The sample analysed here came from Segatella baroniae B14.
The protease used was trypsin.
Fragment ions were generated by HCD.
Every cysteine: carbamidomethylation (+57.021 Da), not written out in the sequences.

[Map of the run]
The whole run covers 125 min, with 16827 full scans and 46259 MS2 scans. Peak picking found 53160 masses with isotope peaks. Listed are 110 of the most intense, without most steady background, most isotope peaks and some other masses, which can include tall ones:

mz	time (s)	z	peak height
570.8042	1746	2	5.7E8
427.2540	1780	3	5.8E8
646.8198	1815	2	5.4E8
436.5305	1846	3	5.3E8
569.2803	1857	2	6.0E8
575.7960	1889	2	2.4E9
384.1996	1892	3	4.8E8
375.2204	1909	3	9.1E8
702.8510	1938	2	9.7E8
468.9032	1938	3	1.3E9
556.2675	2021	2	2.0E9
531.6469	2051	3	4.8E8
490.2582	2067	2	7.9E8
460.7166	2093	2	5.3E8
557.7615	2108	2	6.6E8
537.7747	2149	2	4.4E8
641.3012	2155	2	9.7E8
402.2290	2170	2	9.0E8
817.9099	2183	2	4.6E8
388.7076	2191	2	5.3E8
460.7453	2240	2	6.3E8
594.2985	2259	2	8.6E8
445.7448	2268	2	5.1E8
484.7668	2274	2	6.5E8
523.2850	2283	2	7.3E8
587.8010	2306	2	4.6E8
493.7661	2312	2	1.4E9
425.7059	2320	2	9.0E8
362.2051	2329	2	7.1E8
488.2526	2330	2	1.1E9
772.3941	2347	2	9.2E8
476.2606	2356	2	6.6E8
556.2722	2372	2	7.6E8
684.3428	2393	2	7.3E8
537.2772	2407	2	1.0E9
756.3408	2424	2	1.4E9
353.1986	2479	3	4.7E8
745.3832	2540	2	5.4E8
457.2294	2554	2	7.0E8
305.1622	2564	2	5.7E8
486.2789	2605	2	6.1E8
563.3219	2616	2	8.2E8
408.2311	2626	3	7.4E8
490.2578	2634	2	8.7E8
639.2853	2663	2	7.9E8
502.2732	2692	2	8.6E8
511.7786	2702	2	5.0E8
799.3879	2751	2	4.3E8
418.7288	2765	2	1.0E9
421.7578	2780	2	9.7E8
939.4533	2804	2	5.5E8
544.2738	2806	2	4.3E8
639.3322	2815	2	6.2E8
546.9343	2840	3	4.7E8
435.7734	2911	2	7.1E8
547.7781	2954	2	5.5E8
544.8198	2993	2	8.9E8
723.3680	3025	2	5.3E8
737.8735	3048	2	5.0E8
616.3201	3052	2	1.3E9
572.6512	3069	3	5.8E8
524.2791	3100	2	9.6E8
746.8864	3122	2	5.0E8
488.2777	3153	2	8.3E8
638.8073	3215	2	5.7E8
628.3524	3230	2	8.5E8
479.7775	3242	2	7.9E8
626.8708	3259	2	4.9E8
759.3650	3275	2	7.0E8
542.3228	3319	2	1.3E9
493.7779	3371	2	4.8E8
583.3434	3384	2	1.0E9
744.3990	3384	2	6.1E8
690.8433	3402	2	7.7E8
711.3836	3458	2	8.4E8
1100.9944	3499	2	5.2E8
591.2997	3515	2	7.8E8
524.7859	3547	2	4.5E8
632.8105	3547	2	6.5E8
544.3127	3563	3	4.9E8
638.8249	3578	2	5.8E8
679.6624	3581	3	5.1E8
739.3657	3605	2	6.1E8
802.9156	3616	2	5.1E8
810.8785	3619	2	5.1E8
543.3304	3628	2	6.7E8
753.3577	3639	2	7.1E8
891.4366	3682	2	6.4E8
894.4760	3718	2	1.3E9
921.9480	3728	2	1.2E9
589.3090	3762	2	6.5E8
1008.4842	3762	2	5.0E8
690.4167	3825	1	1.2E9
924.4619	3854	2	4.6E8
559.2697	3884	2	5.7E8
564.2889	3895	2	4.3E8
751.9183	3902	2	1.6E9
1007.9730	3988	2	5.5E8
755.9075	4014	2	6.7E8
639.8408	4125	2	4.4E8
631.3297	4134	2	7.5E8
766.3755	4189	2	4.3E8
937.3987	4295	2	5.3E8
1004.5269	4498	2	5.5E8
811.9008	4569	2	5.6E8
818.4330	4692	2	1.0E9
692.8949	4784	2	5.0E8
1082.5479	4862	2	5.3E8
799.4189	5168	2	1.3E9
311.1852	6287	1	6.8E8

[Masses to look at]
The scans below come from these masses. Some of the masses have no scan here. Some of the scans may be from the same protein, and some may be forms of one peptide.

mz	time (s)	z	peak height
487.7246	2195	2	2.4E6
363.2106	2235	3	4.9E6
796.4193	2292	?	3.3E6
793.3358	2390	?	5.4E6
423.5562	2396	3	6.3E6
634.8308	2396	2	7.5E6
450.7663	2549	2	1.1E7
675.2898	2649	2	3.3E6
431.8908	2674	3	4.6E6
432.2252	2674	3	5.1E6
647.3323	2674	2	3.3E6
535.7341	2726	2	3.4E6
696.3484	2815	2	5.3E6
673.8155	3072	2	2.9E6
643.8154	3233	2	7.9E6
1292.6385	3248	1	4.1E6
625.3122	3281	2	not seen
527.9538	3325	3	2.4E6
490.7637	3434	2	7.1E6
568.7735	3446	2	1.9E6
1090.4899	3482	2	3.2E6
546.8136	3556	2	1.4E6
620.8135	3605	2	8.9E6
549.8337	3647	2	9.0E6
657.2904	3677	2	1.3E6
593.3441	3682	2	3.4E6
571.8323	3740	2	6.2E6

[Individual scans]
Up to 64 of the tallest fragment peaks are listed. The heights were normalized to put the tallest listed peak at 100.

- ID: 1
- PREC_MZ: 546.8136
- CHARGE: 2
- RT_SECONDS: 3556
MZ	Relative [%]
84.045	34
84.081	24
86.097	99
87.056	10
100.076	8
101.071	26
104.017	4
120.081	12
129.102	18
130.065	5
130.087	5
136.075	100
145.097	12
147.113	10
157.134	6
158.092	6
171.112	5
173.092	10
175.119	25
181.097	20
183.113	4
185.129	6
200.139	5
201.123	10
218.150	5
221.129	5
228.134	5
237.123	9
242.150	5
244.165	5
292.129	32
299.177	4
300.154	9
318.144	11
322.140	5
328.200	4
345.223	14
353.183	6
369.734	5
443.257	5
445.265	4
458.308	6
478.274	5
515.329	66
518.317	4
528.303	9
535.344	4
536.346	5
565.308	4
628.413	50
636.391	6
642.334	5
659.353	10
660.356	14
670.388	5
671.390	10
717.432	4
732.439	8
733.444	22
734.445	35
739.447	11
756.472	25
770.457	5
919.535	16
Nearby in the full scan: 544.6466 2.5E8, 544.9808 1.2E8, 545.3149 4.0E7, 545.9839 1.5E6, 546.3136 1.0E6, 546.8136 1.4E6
Best candidate: ATYQIGIGLR via the M+1 peak
Conf.: confident, 99%
Source protein: Uncharacterized protein (PBR_1377, D8DSX5, Segatella baroniae)
Matched peaks: [(175.12, "y1 +R"), (345.22, "y3 +GL"), (458.31, "y4 +I"), (515.33, "y5 +G"), (628.41, "y6 +I"), (756.47, "y7 +Q"), (919.54, "y8 +Y"), (173.09, "b2 +AT"), (158.09, "y1-NH3"), (328.20, "y3-NH3"), (739.45, "y7-NH3"), (318.14, "b3-H2O"), (145.10, "a2"), (171.11, "internal IG"), (228.13, "internal GIG"), (242.15, "internal QI"), (292.13, "internal YQ"), (84.05, "Q-NH3 immonium"), (86.10, "L/I immonium"), (101.07, "Q immonium"), (136.08, "Y immonium")]

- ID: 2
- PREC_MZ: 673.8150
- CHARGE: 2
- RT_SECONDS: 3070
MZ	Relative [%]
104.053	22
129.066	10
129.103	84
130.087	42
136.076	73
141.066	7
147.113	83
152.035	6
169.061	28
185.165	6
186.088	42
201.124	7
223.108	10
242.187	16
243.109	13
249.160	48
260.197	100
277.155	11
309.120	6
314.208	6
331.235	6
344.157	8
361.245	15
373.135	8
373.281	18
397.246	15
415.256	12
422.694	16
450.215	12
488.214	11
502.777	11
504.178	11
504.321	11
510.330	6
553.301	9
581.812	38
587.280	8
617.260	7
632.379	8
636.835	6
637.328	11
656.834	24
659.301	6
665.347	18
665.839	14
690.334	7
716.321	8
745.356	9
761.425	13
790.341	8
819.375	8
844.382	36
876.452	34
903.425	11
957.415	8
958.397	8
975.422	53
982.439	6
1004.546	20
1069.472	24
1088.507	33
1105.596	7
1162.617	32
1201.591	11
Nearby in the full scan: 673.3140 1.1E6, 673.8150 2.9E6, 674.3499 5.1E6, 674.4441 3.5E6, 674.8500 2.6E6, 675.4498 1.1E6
Best candidate: LYSYEDEDALK via the M+1 peak
Conf.: confident, 99%
Source protein: Outer membrane protein, OMP85 family (PBR_2835, D8DT82, Segatella baroniae)
Matched peaks: [(147.11, "y1 +K"), (260.20, "y2 +L"), (331.24, "y3 +A"), (690.33, "y6 +DED"), (819.38, "y7 +E"), (982.44, "y8 +Y"), (1069.47, "y9 +S"), (277.16, "b2 +LY"), (129.10, "y1-H2O"), (130.09, "y1-NH3"), (242.19, "y2-H2O"), (314.21, "y3-NH3"), (249.16, "a2"), (136.08, "Y immonium")]

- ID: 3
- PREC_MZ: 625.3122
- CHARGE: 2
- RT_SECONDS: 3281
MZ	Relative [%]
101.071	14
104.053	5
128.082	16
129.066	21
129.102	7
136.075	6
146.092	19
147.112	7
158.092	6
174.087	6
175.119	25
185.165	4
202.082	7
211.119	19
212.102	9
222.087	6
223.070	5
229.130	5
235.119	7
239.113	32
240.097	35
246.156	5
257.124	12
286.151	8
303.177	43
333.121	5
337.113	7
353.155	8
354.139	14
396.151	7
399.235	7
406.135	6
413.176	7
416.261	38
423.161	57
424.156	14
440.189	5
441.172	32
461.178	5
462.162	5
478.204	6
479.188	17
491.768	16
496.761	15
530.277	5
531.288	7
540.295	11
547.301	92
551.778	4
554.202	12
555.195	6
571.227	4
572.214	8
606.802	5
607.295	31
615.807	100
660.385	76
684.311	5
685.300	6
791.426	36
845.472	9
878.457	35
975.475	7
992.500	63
Best candidate: QQNSMIMLGAR via the M+1 peak
Conf.: confident, 99%
Source protein: Uncharacterized protein (PBR_1377, D8DSX5, Segatella baroniae)
Matched peaks: [(175.12, "y1 +R"), (246.16, "y2 +A"), (303.18, "y3 +G"), (416.26, "y4 +L"), (547.30, "y5 +M"), (660.39, "y6 +I"), (791.43, "y7 +M"), (878.46, "y8 +S"), (992.50, "y9 +N"), (257.12, "b2 +QQ"), (158.09, "y1-NH3"), (286.15, "y3-NH3"), (399.24, "y4-NH3"), (530.28, "y5-NH3"), (975.48, "y9-NH3"), (551.78, "y10-H2O^2"), (239.11, "b2-H2O"), (240.10, "b2-NH3"), (353.16, "b3-H2O"), (354.14, "b3-NH3"), (440.19, "b4-H2O"), (441.17, "b4-NH3"), (571.23, "b5-H2O"), (572.21, "b5-NH3"), (684.31, "b6-H2O"), (685.30, "b6-NH3"), (101.07, "a1"), (229.13, "a2"), (615.81, "precursor-H2O^2"), (129.07, "internal GA"), (174.09, "internal NS-CO"), (202.08, "internal NS"), (333.12, "internal NSM"), (461.18, "internal QNSM"), (104.05, "M immonium")]

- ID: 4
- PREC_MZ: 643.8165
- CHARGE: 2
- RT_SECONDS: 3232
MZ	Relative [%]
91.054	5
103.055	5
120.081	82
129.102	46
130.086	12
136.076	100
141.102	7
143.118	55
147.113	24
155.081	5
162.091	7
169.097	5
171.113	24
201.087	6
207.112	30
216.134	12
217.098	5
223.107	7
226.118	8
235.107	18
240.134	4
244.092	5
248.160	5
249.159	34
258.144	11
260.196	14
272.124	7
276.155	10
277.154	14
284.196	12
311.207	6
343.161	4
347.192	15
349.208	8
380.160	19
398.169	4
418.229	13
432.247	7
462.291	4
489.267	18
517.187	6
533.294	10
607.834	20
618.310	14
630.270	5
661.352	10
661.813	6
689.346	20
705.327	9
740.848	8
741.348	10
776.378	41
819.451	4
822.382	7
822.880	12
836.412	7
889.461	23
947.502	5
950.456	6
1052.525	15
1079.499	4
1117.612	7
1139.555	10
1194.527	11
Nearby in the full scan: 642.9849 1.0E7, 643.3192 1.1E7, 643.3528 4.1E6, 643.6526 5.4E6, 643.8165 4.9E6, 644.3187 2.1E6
Best candidate: FSYIDQTGDIK
Conf.: confident, 99%
Source protein: Outer membrane protein, OMP85 family (PBR_2835, D8DT82, Segatella baroniae)
Matched peaks: [(147.11, "y1 +K"), (260.20, "y2 +I"), (432.25, "y4 +GD"), (533.29, "y5 +T"), (661.35, "y6 +Q"), (776.38, "y7 +D"), (889.46, "y8 +I"), (1052.53, "y9 +Y"), (1139.56, "y10 +S"), (235.11, "b2 +FS"), (398.17, "b3 +Y"), (129.10, "y1-H2O"), (130.09, "y1-NH3"), (258.14, "y5-H2O^2"), (217.10, "b2-H2O"), (380.16, "b3-H2O"), (207.11, "a2"), (244.09, "internal DQ"), (249.16, "internal YI-CO"), (277.15, "internal YI"), (120.08, "F immonium"), (136.08, "Y immonium")]
Likely also present: GIIYASKDENFAEAAAEK (3+, m/z 642.99): b2 171.11, y2 276.16, b3 284.20, y3 347.19, y4 418.23, y5 489.27, y6 618.31, y7 689.35, y8 836.41, y9 950.46, y10 1079.50, y11 1194.53

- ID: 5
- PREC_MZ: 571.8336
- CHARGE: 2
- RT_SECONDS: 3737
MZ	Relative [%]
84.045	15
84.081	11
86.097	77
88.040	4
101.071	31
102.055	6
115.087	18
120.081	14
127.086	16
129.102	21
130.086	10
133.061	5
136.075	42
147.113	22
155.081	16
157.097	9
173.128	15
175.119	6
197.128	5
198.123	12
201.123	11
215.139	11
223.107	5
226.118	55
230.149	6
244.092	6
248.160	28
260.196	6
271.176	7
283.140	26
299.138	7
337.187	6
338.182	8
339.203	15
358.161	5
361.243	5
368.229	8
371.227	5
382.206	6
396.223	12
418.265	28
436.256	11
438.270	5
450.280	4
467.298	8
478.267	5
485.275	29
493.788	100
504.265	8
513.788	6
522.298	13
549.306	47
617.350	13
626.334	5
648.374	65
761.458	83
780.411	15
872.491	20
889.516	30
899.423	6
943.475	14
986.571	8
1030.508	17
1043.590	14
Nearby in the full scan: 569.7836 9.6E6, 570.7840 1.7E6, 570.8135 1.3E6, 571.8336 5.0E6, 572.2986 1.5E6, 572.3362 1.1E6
Best candidate: VGPQLVMGLTK
Conf.: confident, 99%
Source protein: Outer membrane protein, OMP85 family (PBR_2835, D8DT82, Segatella baroniae)
Matched peaks: [(147.11, "y1 +K"), (248.16, "y2 +T"), (361.24, "y3 +L"), (418.27, "y4 +G"), (549.31, "y5 +M"), (648.37, "y6 +V"), (761.46, "y7 +L"), (889.52, "y8 +Q"), (986.57, "y9 +P"), (493.79, "y9^2"), (1043.59, "y10 +G"), (522.30, "y10^2"), (157.10, "b2 +VG"), (382.21, "b4 +PQ"), (130.09, "y1-NH3"), (230.15, "y2-H2O"), (872.49, "y8-NH3"), (436.26, "y8-H2O^2"), (485.28, "y9-NH3^2"), (513.79, "y10-NH3^2"), (478.27, "b5-NH3"), (129.10, "a2"), (127.09, "internal GP-CO"), (155.08, "internal GP"), (197.13, "internal LT-H2O"), (198.12, "internal PQ-CO"), (215.14, "internal LT"), (226.12, "internal PQ"), (283.14, "internal GPQ"), (339.20, "internal PQL"), (396.22, "internal GPQL"), (438.27, "internal PQLV"), (626.33, "internal PQLVMG"), (84.05, "Q-NH3 immonium"), (84.08, "K-NH3 immonium"), (86.10, "L/I immonium"), (101.07, "Q immonium")]
Likely also present: ISYYLDELK (2+, m/z 572.30): b2 201.12, y2 260.20, y4 504.27, y5 617.35, y6 780.41, y7 943.48, y8 1030.51

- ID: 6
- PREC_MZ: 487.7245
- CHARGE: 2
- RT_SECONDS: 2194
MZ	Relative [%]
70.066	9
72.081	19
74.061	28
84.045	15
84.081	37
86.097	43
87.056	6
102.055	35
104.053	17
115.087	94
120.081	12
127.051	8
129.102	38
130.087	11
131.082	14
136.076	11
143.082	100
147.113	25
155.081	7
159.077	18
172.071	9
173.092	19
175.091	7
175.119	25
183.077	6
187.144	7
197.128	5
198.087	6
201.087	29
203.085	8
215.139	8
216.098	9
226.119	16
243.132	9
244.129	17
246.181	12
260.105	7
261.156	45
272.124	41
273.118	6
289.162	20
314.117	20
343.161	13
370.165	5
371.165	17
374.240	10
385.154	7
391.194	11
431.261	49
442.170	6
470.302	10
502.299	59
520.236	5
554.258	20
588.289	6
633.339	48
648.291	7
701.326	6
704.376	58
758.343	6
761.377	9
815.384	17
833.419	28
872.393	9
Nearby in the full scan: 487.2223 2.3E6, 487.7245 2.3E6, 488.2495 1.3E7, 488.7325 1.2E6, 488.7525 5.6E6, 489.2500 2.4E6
Best candidate: TGGGFYTDR via the M+1 peak
Conf.: probable, 95%
Source protein: Uncharacterized protein (PBR_1259, D8DTK8, Segatella baroniae)
Matched peaks: [(175.12, "y1 +R"), (391.19, "y3 +TD"), (554.26, "y4 +Y"), (701.33, "y5 +F"), (758.34, "y6 +G"), (872.39, "y8 +GG"), (159.08, "b2 +TG"), (216.10, "b3 +G"), (273.12, "b4 +G"), (371.17, "y6-NH3^2"), (198.09, "b3-H2O"), (74.06, "a1"), (131.08, "a2"), (120.08, "F immonium"), (136.08, "Y immonium")]

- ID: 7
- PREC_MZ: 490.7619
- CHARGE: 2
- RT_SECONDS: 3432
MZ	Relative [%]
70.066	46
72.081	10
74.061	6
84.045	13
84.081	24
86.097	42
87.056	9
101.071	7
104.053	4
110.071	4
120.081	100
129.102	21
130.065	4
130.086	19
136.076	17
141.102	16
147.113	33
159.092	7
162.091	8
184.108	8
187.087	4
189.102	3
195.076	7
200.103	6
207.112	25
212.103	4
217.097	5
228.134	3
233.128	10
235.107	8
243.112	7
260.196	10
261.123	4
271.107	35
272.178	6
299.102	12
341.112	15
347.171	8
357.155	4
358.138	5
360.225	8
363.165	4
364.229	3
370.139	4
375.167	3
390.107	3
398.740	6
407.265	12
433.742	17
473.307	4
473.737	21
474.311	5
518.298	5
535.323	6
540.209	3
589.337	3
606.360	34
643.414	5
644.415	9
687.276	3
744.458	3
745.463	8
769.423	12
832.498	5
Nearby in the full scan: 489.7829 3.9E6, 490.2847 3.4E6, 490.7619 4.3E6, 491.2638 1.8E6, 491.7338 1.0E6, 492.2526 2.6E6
Best candidate: NPYAQFLK
Conf.: confident, 99%
Source protein: Outer membrane protein, OMP85 family (PBR_2835, D8DT82, Segatella baroniae)
Matched peaks: [(147.11, "y1 +K"), (260.20, "y2 +L"), (407.27, "y3 +F"), (535.32, "y4 +Q"), (606.36, "y5 +A"), (769.42, "y6 +Y"), (433.74, "y7^2 +P"), (212.10, "b2 +NP"), (375.17, "b3 +Y"), (129.10, "y1-H2O"), (130.09, "y1-NH3"), (518.30, "y4-NH3"), (589.34, "y5-NH3"), (195.08, "b2-NH3"), (357.16, "b3-H2O"), (358.14, "b3-NH3"), (87.06, "a1"), (184.11, "a2"), (347.17, "a3"), (200.10, "internal AQ"), (233.13, "internal PY-CO"), (261.12, "internal PY"), (363.17, "internal YAQ"), (70.07, "P immonium"), (84.05, "Q-NH3 immonium"), (84.08, "K-NH3 immonium"), (86.10, "L/I immonium"), (101.07, "Q immonium"), (120.08, "F immonium"), (136.08, "Y immonium")]
Likely also present: FSTGLINVK (2+, m/z 489.78): b2 235.11, y3 360.23, y4 473.31, y6 643.41, y7 744.46

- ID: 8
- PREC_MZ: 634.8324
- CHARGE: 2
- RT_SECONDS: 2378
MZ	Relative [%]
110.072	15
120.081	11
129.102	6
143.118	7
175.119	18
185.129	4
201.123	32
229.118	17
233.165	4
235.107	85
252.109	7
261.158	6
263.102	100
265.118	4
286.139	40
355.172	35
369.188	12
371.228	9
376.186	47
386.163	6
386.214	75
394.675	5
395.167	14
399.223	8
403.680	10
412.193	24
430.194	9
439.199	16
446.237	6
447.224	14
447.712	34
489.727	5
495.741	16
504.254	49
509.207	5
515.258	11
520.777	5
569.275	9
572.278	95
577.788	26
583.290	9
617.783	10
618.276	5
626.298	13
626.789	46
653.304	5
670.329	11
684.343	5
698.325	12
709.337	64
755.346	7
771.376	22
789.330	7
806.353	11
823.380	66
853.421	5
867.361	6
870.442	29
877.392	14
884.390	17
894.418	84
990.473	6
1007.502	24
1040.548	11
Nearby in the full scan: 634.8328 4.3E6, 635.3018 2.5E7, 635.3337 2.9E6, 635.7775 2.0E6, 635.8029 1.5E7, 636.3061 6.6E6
Best candidate: DLGIVSTHNANK
Conf.: confident, 99%
Source protein: Uncharacterized protein (PBR_1377, D8DSX5, Segatella baroniae)
Matched peaks: [(261.16, "y2 +NK"), (446.24, "y4 +NA"), (583.29, "y5 +H"), (684.34, "y6 +T"), (771.38, "y7 +S"), (870.44, "y8 +V"), (1040.55, "y10 +GI"), (520.78, "y10^2"), (229.12, "b2 +DL"), (286.14, "b3 +G"), (399.22, "b4 +I"), (129.10, "y1-H2O"), (853.42, "y8-NH3"), (201.12, "a2"), (371.23, "a4"), (110.07, "H immonium")]
Likely also present: DFLANHGEPNR (2+, m/z 635.30): y1 175.12, b2 263.10, b3 376.19, y3 386.21, b4 447.22, y4 515.26, y5 572.28, b6 698.33, y6 709.34, b7 755.35, y7 823.38, b8 884.39, y8 894.42, y9 1007.50

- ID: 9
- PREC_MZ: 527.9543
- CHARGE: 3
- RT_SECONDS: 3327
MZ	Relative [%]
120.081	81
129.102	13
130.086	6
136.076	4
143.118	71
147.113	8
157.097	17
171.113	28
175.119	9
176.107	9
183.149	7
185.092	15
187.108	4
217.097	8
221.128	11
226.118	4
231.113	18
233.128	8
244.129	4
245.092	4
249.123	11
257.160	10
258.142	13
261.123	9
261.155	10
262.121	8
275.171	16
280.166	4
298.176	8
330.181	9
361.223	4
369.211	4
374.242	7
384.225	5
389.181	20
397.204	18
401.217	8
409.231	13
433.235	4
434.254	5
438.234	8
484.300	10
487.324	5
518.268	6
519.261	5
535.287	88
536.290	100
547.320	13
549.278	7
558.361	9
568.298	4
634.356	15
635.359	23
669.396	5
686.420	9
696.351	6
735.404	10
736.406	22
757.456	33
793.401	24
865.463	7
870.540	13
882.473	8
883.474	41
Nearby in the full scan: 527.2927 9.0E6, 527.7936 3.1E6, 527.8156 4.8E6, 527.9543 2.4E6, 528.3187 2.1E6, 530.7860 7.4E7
Best candidate: no confident match
A peptide near this m/z would explain some peaks: AVFTVPYQK (2+, m/z 526.79): y1 147.11, b2 171.11, y2 275.17, y3 438.23, y4 535.29, y5 634.36, y6 735.40, y7 882.47

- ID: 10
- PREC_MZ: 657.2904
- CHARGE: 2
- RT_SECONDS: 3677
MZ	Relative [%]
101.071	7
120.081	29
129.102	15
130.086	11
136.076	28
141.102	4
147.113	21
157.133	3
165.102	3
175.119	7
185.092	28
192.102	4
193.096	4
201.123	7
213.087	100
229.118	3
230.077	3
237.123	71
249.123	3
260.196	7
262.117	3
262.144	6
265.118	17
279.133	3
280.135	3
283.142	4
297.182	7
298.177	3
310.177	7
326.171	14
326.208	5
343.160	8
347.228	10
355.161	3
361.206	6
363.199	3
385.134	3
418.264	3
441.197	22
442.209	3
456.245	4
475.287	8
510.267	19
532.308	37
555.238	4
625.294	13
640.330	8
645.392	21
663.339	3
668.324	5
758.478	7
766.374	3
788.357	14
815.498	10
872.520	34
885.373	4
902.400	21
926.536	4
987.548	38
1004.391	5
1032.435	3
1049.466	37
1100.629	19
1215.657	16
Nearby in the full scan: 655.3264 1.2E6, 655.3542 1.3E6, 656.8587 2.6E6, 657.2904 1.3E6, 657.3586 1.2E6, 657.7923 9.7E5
Best candidate: TYFNYDFSTR
Conf.: confident, 99%
Source protein: Uncharacterized protein (PBR_1259, D8DTK8, Segatella baroniae)
Matched peaks: [(175.12, "y1 +R"), (363.20, "y3 +ST"), (510.27, "y4 +F"), (625.29, "y5 +D"), (788.36, "y6 +Y"), (902.40, "y7 +N"), (1049.47, "y8 +F"), (265.12, "b2 +TY"), (885.37, "y7-NH3"), (1032.44, "y8-NH3"), (237.12, "a2"), (120.08, "F immonium"), (136.08, "Y immonium")]

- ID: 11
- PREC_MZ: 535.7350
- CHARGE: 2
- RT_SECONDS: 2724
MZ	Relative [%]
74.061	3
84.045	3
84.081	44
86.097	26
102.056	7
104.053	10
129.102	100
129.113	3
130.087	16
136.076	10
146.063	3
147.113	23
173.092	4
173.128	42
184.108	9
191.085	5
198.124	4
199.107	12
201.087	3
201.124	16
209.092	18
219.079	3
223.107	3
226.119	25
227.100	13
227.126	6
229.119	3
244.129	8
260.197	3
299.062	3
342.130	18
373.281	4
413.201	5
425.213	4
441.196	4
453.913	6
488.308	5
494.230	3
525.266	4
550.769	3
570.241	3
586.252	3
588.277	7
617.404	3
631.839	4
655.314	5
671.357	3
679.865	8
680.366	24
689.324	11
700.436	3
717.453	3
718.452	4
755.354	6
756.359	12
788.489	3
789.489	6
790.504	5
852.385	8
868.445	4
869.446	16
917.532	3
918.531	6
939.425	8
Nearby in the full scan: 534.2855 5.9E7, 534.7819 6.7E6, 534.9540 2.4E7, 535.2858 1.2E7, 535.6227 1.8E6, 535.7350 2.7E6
Best candidate: MSYTYSYR
Conf.: probable, 90%
Source protein: Outer membrane protein, OMP85 family (PBR_2835, D8DT82, Segatella baroniae)
Matched peaks: [(425.21, "y3 +SYR"), (588.28, "y4 +Y"), (689.32, "y5 +T"), (852.39, "y6 +Y"), (939.43, "y7 +S"), (219.08, "b2 +MS"), (191.09, "a2"), (74.06, "T immonium"), (104.05, "M immonium"), (129.11, "R immonium"), (136.08, "Y immonium")]
Likely also present: DKPEDVEATKDLIK (3+, m/z 534.29): y1 147.11, b2 244.13, y2 260.20, y3 373.28, y4 488.31, y6 717.45, y7 788.49, y8 917.53

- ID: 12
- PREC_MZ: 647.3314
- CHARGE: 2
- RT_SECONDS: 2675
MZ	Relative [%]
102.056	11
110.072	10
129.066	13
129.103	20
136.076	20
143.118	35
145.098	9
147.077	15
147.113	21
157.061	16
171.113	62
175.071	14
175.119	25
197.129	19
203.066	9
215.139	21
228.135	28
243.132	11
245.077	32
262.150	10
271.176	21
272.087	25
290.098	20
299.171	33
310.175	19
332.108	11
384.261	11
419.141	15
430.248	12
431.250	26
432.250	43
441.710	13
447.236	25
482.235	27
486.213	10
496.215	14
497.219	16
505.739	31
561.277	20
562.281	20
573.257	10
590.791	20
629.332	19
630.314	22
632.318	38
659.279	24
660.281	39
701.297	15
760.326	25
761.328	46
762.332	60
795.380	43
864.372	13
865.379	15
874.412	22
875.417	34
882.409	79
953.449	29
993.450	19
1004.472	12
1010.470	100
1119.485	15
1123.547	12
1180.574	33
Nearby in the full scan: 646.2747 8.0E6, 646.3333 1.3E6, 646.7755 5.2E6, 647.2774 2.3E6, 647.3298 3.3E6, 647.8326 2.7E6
Best candidate: IGLGASYANHYK
Conf.: confident, 99%
Source protein: Uncharacterized protein (PBR_1377, D8DSX5, Segatella baroniae)
Matched peaks: [(147.11, "y1 +K"), (310.18, "y2 +Y"), (447.24, "y3 +H"), (561.28, "y4 +N"), (632.32, "y5 +A"), (795.38, "y6 +Y"), (882.41, "y7 +S"), (441.71, "y7^2"), (953.45, "y8 +A"), (1010.47, "y9 +G"), (505.74, "y9^2"), (1123.55, "y10 +L"), (562.28, "y10^2"), (1180.57, "y11 +G"), (590.79, "y11^2"), (171.11, "b2 +IG"), (129.10, "y1-H2O"), (865.38, "y7-NH3"), (993.45, "y9-NH3"), (143.12, "a2"), (129.07, "internal GA"), (228.14, "internal GLG"), (299.17, "internal GLGA"), (486.21, "internal YANH"), (110.07, "H immonium"), (136.08, "Y immonium")]

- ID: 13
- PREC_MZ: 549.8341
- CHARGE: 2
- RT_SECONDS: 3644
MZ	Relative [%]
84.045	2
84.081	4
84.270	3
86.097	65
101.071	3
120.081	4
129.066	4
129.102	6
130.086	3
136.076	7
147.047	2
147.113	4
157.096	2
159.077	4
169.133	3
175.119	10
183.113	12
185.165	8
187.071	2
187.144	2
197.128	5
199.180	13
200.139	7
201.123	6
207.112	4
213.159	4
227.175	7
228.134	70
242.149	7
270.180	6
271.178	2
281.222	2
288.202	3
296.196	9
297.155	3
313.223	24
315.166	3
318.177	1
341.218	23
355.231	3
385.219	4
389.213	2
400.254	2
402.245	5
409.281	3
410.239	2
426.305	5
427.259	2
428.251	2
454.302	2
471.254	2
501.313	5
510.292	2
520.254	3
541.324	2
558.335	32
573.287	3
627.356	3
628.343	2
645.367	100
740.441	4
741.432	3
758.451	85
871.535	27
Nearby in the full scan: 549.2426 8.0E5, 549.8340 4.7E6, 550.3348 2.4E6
Best candidate: AGVILSGVNLR
Conf.: confident, 99%
Source protein: Outer membrane protein, OMP85 family (PBR_2835, D8DT82, Segatella baroniae)
Matched peaks: [(175.12, "y1 +R"), (288.20, "y2 +L"), (402.25, "y3 +N"), (501.31, "y4 +V"), (558.34, "y5 +G"), (645.37, "y6 +S"), (758.45, "y7 +L"), (871.54, "y8 +I"), (129.07, "b2 +AG"), (228.13, "b3 +V"), (341.22, "b4 +I"), (454.30, "b5 +L"), (271.18, "y2-NH3"), (385.22, "y3-NH3"), (627.36, "y6-H2O"), (628.34, "y6-NH3"), (740.44, "y7-H2O"), (101.07, "a2"), (200.14, "a3"), (313.22, "a4"), (426.31, "a5"), (129.10, "internal GV-CO"), (157.10, "internal GV"), (183.11, "internal LS-H2O"), (185.17, "internal VI-CO"), (199.18, "internal IL-CO"), (201.12, "internal LS"), (213.16, "internal VI"), (227.18, "internal IL"), (270.18, "internal GVI"), (86.10, "L/I immonium")]

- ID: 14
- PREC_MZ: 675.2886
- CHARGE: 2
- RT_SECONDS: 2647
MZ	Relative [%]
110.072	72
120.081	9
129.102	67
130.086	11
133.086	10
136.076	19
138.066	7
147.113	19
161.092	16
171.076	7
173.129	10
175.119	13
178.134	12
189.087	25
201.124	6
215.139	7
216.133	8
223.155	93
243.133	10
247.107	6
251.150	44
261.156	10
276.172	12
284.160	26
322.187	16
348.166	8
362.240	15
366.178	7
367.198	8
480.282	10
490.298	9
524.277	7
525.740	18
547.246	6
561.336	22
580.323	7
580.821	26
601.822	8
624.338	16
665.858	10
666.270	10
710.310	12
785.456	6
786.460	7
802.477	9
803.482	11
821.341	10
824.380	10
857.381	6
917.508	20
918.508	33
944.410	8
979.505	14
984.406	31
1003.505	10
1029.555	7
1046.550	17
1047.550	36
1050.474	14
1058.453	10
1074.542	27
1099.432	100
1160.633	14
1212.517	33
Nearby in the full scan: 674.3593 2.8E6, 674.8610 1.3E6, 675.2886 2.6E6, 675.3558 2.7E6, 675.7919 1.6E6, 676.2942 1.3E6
Best candidate: QYNSFYNEER
Conf.: probable, 90%
Source protein: DnaJ domain protein (PBR_0746, D8DT65, Segatella baroniae)
Matched peaks: [(175.12, "y1 +R"), (547.25, "y4 +NEE"), (710.31, "y5 +Y"), (857.38, "y6 +F"), (944.41, "y7 +S"), (1058.45, "y8 +N"), (120.08, "F immonium"), (136.08, "Y immonium")]

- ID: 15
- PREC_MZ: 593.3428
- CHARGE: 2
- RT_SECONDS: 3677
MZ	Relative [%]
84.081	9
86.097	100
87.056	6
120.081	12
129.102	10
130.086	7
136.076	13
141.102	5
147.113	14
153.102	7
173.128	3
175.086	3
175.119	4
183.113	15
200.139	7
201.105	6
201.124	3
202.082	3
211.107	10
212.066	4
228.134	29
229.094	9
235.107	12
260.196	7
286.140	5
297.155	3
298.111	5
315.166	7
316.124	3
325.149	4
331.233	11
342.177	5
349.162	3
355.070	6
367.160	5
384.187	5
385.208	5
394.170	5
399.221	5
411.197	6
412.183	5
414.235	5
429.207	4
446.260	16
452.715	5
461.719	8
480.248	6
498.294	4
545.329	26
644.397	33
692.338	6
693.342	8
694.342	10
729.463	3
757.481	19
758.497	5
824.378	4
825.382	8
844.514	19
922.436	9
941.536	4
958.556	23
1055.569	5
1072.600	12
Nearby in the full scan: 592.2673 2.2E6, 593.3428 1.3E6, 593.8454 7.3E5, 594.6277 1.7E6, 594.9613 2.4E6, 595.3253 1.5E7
Best candidate: INNSLVVDALK
Conf.: confident, 99%
Source protein: Uncharacterized protein (PBR_1259, D8DTK8, Segatella baroniae)
Matched peaks: [(147.11, "y1 +K"), (260.20, "y2 +L"), (331.23, "y3 +A"), (446.26, "y4 +D"), (545.33, "y5 +V"), (644.40, "y6 +V"), (757.48, "y7 +L"), (844.51, "y8 +S"), (958.56, "y9 +N"), (1072.60, "y10 +N"), (228.13, "b2 +IN"), (342.18, "b3 +N"), (429.21, "b4 +S"), (129.10, "y1-H2O"), (130.09, "y1-NH3"), (941.54, "y9-NH3"), (1055.57, "y10-NH3"), (211.11, "b2-NH3"), (325.15, "b3-NH3"), (411.20, "b4-H2O"), (412.18, "b4-NH3"), (200.14, "a2"), (173.13, "internal SL-CO"), (183.11, "internal SL-H2O"), (201.12, "internal SL"), (202.08, "internal NS"), (229.09, "internal NN"), (286.14, "internal VDA"), (297.16, "internal NSL-H2O"), (315.17, "internal NSL"), (316.12, "internal NNS"), (385.21, "internal VVDA"), (399.22, "internal VDAL"), (414.24, "internal NSLV"), (84.08, "K-NH3 immonium"), (86.10, "L/I immonium"), (87.06, "N immonium")]

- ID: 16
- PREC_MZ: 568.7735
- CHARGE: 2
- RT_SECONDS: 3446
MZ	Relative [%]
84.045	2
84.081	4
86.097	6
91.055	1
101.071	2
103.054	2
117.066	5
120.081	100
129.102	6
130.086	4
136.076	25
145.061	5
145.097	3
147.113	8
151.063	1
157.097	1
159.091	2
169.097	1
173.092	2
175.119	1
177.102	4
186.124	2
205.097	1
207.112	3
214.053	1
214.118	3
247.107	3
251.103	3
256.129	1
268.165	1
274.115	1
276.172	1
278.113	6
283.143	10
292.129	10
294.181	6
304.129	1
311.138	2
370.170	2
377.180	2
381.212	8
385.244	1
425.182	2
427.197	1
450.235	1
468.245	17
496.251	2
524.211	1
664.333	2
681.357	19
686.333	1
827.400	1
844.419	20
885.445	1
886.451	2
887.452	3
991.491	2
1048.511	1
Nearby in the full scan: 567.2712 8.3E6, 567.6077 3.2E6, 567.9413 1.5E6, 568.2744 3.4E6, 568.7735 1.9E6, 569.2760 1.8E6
Best candidate: SGFYNVSSFK via the M+1 peak
Conf.: confident, 99%
Source protein: Outer membrane protein, OMP85 family (PBR_2835, D8DT82, Segatella baroniae)
Matched peaks: [(147.11, "y1 +K"), (294.18, "y2 +F"), (381.21, "y3 +S"), (468.25, "y4 +S"), (681.36, "y6 +NV"), (844.42, "y7 +Y"), (991.49, "y8 +F"), (496.25, "y8^2"), (1048.51, "y9 +G"), (145.06, "b2 +SG"), (292.13, "b3 +F"), (129.10, "y1-H2O"), (130.09, "y1-NH3"), (276.17, "y2-H2O"), (450.24, "y4-H2O"), (664.33, "y6-NH3"), (827.40, "y7-NH3"), (274.12, "b3-H2O"), (117.07, "a2"), (177.10, "internal GF-CO"), (186.12, "internal NV-CO"), (205.10, "internal GF"), (214.12, "internal NV"), (278.11, "internal YN"), (283.14, "internal FY-CO"), (311.14, "internal FY"), (377.18, "internal YNV"), (425.18, "internal FYN"), (84.08, "K-NH3 immonium"), (120.08, "F immonium"), (136.08, "Y immonium")]

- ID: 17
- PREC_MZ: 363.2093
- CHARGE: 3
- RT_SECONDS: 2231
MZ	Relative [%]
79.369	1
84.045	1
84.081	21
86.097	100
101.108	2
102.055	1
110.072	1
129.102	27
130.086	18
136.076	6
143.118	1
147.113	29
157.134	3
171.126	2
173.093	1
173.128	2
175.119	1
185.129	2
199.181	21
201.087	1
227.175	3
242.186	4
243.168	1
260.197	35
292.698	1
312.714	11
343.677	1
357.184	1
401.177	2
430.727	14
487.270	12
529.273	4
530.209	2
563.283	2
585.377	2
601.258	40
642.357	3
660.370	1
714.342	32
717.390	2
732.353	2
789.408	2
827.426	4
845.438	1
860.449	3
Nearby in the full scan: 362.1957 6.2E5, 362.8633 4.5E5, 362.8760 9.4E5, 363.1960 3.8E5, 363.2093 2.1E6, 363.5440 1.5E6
Best candidate: LLAEREDLK via the M+1 peak
Conf.: probable, 90%
Source protein: D-isomer specific 2-hydroxyacid dehydrogenase, catalytic domain protein (PBR_1994, D8DWG1, Segatella baroniae)
Matched peaks: [(147.11, "y1 +K"), (260.20, "y2 +L"), (660.37, "y5 +RED"), (789.41, "y6 +E"), (860.45, "y7 +A"), (430.73, "y7^2"), (487.27, "y8^2 +L"), (227.18, "b2 +LL"), (827.43, "b7"), (129.10, "y1-H2O"), (130.09, "y1-NH3"), (242.19, "y2-H2O"), (243.17, "y2-NH3"), (642.36, "y5-H2O"), (199.18, "a2"), (157.13, "internal LA-CO"), (173.09, "internal AE-CO"), (185.13, "internal LA"), (201.09, "internal AE"), (401.18, "internal RED"), (84.05, "E-H2O immonium"), (84.08, "K-NH3 immonium"), (86.10, "L/I immonium"), (101.11, "K immonium"), (102.06, "E immonium")]

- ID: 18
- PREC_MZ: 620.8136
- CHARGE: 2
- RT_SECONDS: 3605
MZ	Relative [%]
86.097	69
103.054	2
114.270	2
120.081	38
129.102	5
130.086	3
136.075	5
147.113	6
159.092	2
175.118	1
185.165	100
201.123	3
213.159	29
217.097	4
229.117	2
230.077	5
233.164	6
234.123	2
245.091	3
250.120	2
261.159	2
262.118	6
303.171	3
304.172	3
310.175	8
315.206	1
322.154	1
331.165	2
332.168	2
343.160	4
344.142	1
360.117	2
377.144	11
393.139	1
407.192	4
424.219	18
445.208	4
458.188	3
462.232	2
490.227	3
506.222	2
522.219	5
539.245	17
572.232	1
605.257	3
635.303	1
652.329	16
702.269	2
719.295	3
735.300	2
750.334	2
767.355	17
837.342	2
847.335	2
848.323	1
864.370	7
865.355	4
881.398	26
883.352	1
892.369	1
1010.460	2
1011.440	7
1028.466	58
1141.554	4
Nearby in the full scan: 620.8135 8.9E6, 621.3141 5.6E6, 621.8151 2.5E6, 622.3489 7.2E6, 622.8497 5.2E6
Best candidate: VIFNDLDNYK
Conf.: confident, 99%
Source protein: Uncharacterized protein (PBR_1259, D8DTK8, Segatella baroniae)
Matched peaks: [(147.11, "y1 +K"), (310.18, "y2 +Y"), (424.22, "y3 +N"), (539.25, "y4 +D"), (652.33, "y5 +L"), (767.36, "y6 +D"), (881.40, "y7 +N"), (1028.47, "y8 +F"), (1141.55, "y9 +I"), (213.16, "b2 +VI"), (129.10, "y1-H2O"), (130.09, "y1-NH3"), (407.19, "y3-NH3"), (522.22, "y4-NH3"), (635.30, "y5-NH3"), (750.33, "y6-NH3"), (864.37, "y7-NH3"), (1010.46, "y8-H2O"), (1011.44, "y8-NH3"), (506.22, "y8-NH3^2"), (185.17, "a2"), (201.12, "internal DL-CO"), (229.12, "internal DL"), (230.08, "internal ND"), (233.16, "internal IF-CO"), (234.12, "internal FN-CO"), (261.16, "internal IF"), (262.12, "internal FN"), (343.16, "internal NDL"), (344.14, "internal DLD"), (377.14, "internal FND"), (393.14, "internal DNY"), (458.19, "internal NDLD"), (490.23, "internal IFND"), (86.10, "L/I immonium"), (120.08, "F immonium"), (136.08, "Y immonium")]

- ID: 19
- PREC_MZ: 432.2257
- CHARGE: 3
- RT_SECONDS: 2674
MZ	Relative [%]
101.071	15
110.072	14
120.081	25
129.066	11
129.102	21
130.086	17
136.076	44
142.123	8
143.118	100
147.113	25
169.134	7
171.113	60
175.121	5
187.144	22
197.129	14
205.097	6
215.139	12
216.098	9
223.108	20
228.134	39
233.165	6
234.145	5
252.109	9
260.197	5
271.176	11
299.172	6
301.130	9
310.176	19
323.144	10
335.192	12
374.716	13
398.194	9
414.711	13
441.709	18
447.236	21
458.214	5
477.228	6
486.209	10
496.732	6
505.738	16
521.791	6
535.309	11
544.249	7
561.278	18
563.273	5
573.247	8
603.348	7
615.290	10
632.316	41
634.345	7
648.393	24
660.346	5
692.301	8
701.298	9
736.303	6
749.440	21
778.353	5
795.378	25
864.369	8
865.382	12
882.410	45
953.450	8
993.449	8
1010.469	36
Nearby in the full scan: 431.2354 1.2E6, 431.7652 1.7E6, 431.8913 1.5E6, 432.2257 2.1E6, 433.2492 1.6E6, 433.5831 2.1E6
Best candidate: IGLGASYANHYK via the M+1 peak
Conf.: confident, 99%
Source protein: Uncharacterized protein (PBR_1377, D8DSX5, Segatella baroniae)
Matched peaks: [(147.11, "y1 +K"), (310.18, "y2 +Y"), (447.24, "y3 +H"), (561.28, "y4 +N"), (632.32, "y5 +A"), (795.38, "y6 +Y"), (398.19, "y6^2"), (882.41, "y7 +S"), (441.71, "y7^2"), (953.45, "y8 +A"), (477.23, "y8^2"), (1010.47, "y9 +G"), (505.74, "y9^2"), (171.11, "b2 +IG"), (129.10, "y1-H2O"), (130.09, "y1-NH3"), (544.25, "y4-NH3"), (615.29, "y5-NH3"), (778.35, "y6-NH3"), (865.38, "y7-NH3"), (993.45, "y9-NH3"), (496.73, "y9-H2O^2"), (143.12, "a2"), (101.07, "internal GA-CO"), (129.07, "internal GA"), (216.10, "internal GAS"), (228.13, "internal GLG"), (252.11, "internal NH"), (299.17, "internal GLGA"), (301.13, "internal HY"), (323.14, "internal ANH"), (486.21, "internal YANH"), (110.07, "H immonium"), (136.08, "Y immonium")]

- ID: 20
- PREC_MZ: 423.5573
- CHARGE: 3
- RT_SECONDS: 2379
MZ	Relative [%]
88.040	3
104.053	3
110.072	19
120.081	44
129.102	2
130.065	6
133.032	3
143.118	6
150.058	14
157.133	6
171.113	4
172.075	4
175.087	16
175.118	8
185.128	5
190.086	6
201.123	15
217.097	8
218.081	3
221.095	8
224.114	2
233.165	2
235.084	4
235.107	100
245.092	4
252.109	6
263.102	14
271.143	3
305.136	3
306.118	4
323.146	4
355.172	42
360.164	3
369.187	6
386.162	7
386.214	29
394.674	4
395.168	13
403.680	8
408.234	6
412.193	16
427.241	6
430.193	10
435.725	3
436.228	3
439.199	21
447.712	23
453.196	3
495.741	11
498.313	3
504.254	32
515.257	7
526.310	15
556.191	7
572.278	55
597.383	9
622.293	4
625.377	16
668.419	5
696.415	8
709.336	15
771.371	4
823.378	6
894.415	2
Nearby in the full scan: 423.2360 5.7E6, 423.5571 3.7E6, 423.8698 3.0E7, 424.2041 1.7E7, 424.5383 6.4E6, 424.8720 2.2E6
Best candidate: DLGIVSTHNANK
Conf.: possible, 60%
Could also be: something else, possible, 40%
Source protein: Uncharacterized protein (PBR_1377, D8DSX5, Segatella baroniae), if the peptide is right
Matched peaks: [(771.37, "y7"), (435.73, "y8^2 +V"), (129.10, "y1-H2O"), (88.04, "a1"), (201.12, "a2"), (110.07, "H immonium"), (436.23, "y8^2 13C")]
Likely also present: DFLANHGEPNR (3+, m/z 423.87): y1 175.12, b2 263.10, y3 386.21, y4 515.26, y5 572.28, y6 709.34, y7 823.38, y8 894.42

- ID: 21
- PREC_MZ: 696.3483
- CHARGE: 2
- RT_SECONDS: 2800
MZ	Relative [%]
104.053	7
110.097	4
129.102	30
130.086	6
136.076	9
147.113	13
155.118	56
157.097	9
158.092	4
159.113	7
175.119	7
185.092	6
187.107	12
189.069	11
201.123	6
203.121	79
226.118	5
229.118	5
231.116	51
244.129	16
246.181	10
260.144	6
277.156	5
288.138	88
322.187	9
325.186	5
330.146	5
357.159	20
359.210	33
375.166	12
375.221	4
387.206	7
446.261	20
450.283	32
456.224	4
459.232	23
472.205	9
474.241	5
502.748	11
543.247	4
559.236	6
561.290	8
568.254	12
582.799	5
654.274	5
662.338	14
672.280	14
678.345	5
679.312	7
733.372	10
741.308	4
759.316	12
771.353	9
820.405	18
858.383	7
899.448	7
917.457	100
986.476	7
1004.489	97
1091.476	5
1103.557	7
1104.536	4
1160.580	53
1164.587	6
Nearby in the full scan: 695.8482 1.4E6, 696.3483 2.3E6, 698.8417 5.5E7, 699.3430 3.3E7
Best candidate: VMGVSPSATDAEVK via the M+1 peak
Conf.: confident, 99%
Source protein: DnaJ domain protein (PBR_0746, D8DT65, Segatella baroniae)
Matched peaks: [(147.11, "y1 +K"), (246.18, "y2 +V"), (375.22, "y3 +E"), (446.26, "y4 +A"), (561.29, "y5 +D"), (662.34, "y6 +T"), (733.37, "y7 +A"), (820.41, "y8 +S"), (917.46, "y9 +P"), (459.23, "y9^2"), (1004.49, "y10 +S"), (502.75, "y10^2"), (1103.56, "y11 +V"), (1160.58, "y12 +G"), (231.12, "b2 +VM"), (288.14, "b3 +G"), (387.21, "b4 +V"), (474.24, "b5 +S"), (129.10, "y1-H2O"), (130.09, "y1-NH3"), (899.45, "y9-H2O"), (986.48, "y10-H2O"), (456.22, "b5-H2O"), (203.12, "a2"), (260.14, "a3"), (359.21, "a4"), (157.10, "internal GV"), (159.11, "internal VS-CO"), (185.09, "internal SP"), (187.11, "internal VS"), (189.07, "internal MG"), (201.12, "internal EV-CO"), (226.12, "internal GVS-H2O"), (229.12, "internal EV"), (244.13, "internal GVS"), (375.17, "internal MGVS"), (472.21, "internal PSATD"), (104.05, "M immonium")]

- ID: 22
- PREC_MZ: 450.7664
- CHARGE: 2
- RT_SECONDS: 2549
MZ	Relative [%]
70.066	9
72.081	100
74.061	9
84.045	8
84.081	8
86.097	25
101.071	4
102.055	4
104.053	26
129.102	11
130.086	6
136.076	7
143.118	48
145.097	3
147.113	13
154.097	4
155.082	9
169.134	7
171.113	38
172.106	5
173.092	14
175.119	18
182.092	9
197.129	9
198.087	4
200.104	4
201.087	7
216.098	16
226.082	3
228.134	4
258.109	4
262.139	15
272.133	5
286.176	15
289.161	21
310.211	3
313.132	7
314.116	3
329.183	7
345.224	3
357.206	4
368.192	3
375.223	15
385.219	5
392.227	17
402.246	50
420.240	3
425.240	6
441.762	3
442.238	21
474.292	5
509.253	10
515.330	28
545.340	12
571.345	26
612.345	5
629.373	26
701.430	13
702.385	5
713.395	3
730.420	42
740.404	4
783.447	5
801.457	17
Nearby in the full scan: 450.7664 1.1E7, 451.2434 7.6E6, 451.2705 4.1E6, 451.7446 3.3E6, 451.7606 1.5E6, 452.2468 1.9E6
Best candidate: VATNILNR
Conf.: confident, 99%
Source protein: Outer membrane protein, OMP85 family (PBR_2835, D8DT82, Segatella baroniae)
Matched peaks: [(175.12, "y1 +R"), (289.16, "y2 +N"), (402.25, "y3 +L"), (515.33, "y4 +I"), (629.37, "y5 +N"), (730.42, "y6 +T"), (801.46, "y7 +A"), (171.11, "b2 +VA"), (272.13, "y2-NH3"), (385.22, "y3-NH3"), (612.35, "y5-NH3"), (713.40, "y6-NH3"), (783.45, "y7-H2O"), (392.23, "y7-H2O^2"), (368.19, "b4-H2O"), (143.12, "a2"), (441.76, "precursor-H2O^2"), (145.10, "internal AT-CO"), (155.08, "internal AT-H2O"), (173.09, "internal AT"), (198.09, "internal TN-H2O"), (216.10, "internal TN"), (228.13, "internal NI"), (329.18, "internal TNI"), (72.08, "V immonium"), (74.06, "T immonium"), (86.10, "L/I immonium")]
Likely also present: QAMPVIDK (2+, m/z 451.24): y1 147.11, b2 200.10, y2 262.14, y3 375.22, y4 474.29, y5 571.35, y6 702.39

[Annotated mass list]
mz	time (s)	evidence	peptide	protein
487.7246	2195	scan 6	TGGGFYTDR via the M+1 peak	Uncharacterized protein (D8DTK8)
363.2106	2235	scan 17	LLAEREDLK via the M+1 peak	D-isomer specific 2-hydroxyacid dehydrogenase, catalytic domain protein (D8DWG1)
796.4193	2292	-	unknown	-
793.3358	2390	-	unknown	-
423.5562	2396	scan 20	DLGIVSTHNANK (uncertain)	Uncharacterized protein (D8DSX5), if the peptide is right
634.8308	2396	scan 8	DLGIVSTHNANK	Uncharacterized protein (D8DSX5)
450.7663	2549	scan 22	VATNILNR	Outer membrane protein, OMP85 family (D8DT82)
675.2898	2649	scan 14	QYNSFYNEER	DnaJ domain protein (D8DT65)
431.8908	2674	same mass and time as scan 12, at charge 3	IGLGASYANHYK	Uncharacterized protein (D8DSX5)
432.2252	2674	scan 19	IGLGASYANHYK via the M+1 peak	Uncharacterized protein (D8DSX5)
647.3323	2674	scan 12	IGLGASYANHYK	Uncharacterized protein (D8DSX5)
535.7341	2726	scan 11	MSYTYSYR	Outer membrane protein, OMP85 family (D8DT82)
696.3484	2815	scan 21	VMGVSPSATDAEVK via the M+1 peak	DnaJ domain protein (D8DT65)
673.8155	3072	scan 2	LYSYEDEDALK via the M+1 peak	Outer membrane protein, OMP85 family (D8DT82)
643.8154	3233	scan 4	FSYIDQTGDIK	Outer membrane protein, OMP85 family (D8DT82)
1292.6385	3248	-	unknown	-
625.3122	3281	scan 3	QQNSMIMLGAR via the M+1 peak	Uncharacterized protein (D8DSX5)
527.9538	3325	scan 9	unknown	-
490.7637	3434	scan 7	NPYAQFLK	Outer membrane protein, OMP85 family (D8DT82)
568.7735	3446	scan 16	SGFYNVSSFK via the M+1 peak	Outer membrane protein, OMP85 family (D8DT82)
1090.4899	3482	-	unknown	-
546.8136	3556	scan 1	ATYQIGIGLR via the M+1 peak	Uncharacterized protein (D8DSX5)
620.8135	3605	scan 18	VIFNDLDNYK	Uncharacterized protein (D8DTK8)
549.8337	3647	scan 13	AGVILSGVNLR	Outer membrane protein, OMP85 family (D8DT82)
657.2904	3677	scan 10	TYFNYDFSTR	Uncharacterized protein (D8DTK8)
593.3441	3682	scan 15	INNSLVVDALK	Uncharacterized protein (D8DTK8)
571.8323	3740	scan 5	VGPQLVMGLTK	Outer membrane protein, OMP85 family (D8DT82)

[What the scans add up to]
- Scans 1, 3, 8, 12 and 19: 4 peptides of Uncharacterized protein (PBR_1377, D8DSX5, Segatella baroniae). These scans cover residues 99-109, 171-182 and 184-205 of its 312 residues. Scan 20 may belong here too.
- Scans 2, 4, 5, 7, 11, 13, 16 and 22: 8 peptides of Outer membrane protein, OMP85 family (PBR_2835, D8DT82, Segatella baroniae). These scans cover residues 3-13, 17-27, 83-93, 173-180, 246-253, 296-303, 372-382 and 465-474 of its 487 residues.
- Scans 6, 10, 15 and 18: 4 peptides of Uncharacterized protein (PBR_1259, D8DTK8, Segatella baroniae). These scans cover residues 95-104, 483-493, 517-526 and 617-625 of its 750 residues.
- Scans 14 and 21: 2 peptides of DnaJ domain protein (PBR_0746, D8DT65, Segatella baroniae). These scans cover residues 73-82 and 224-237 of its 284 residues.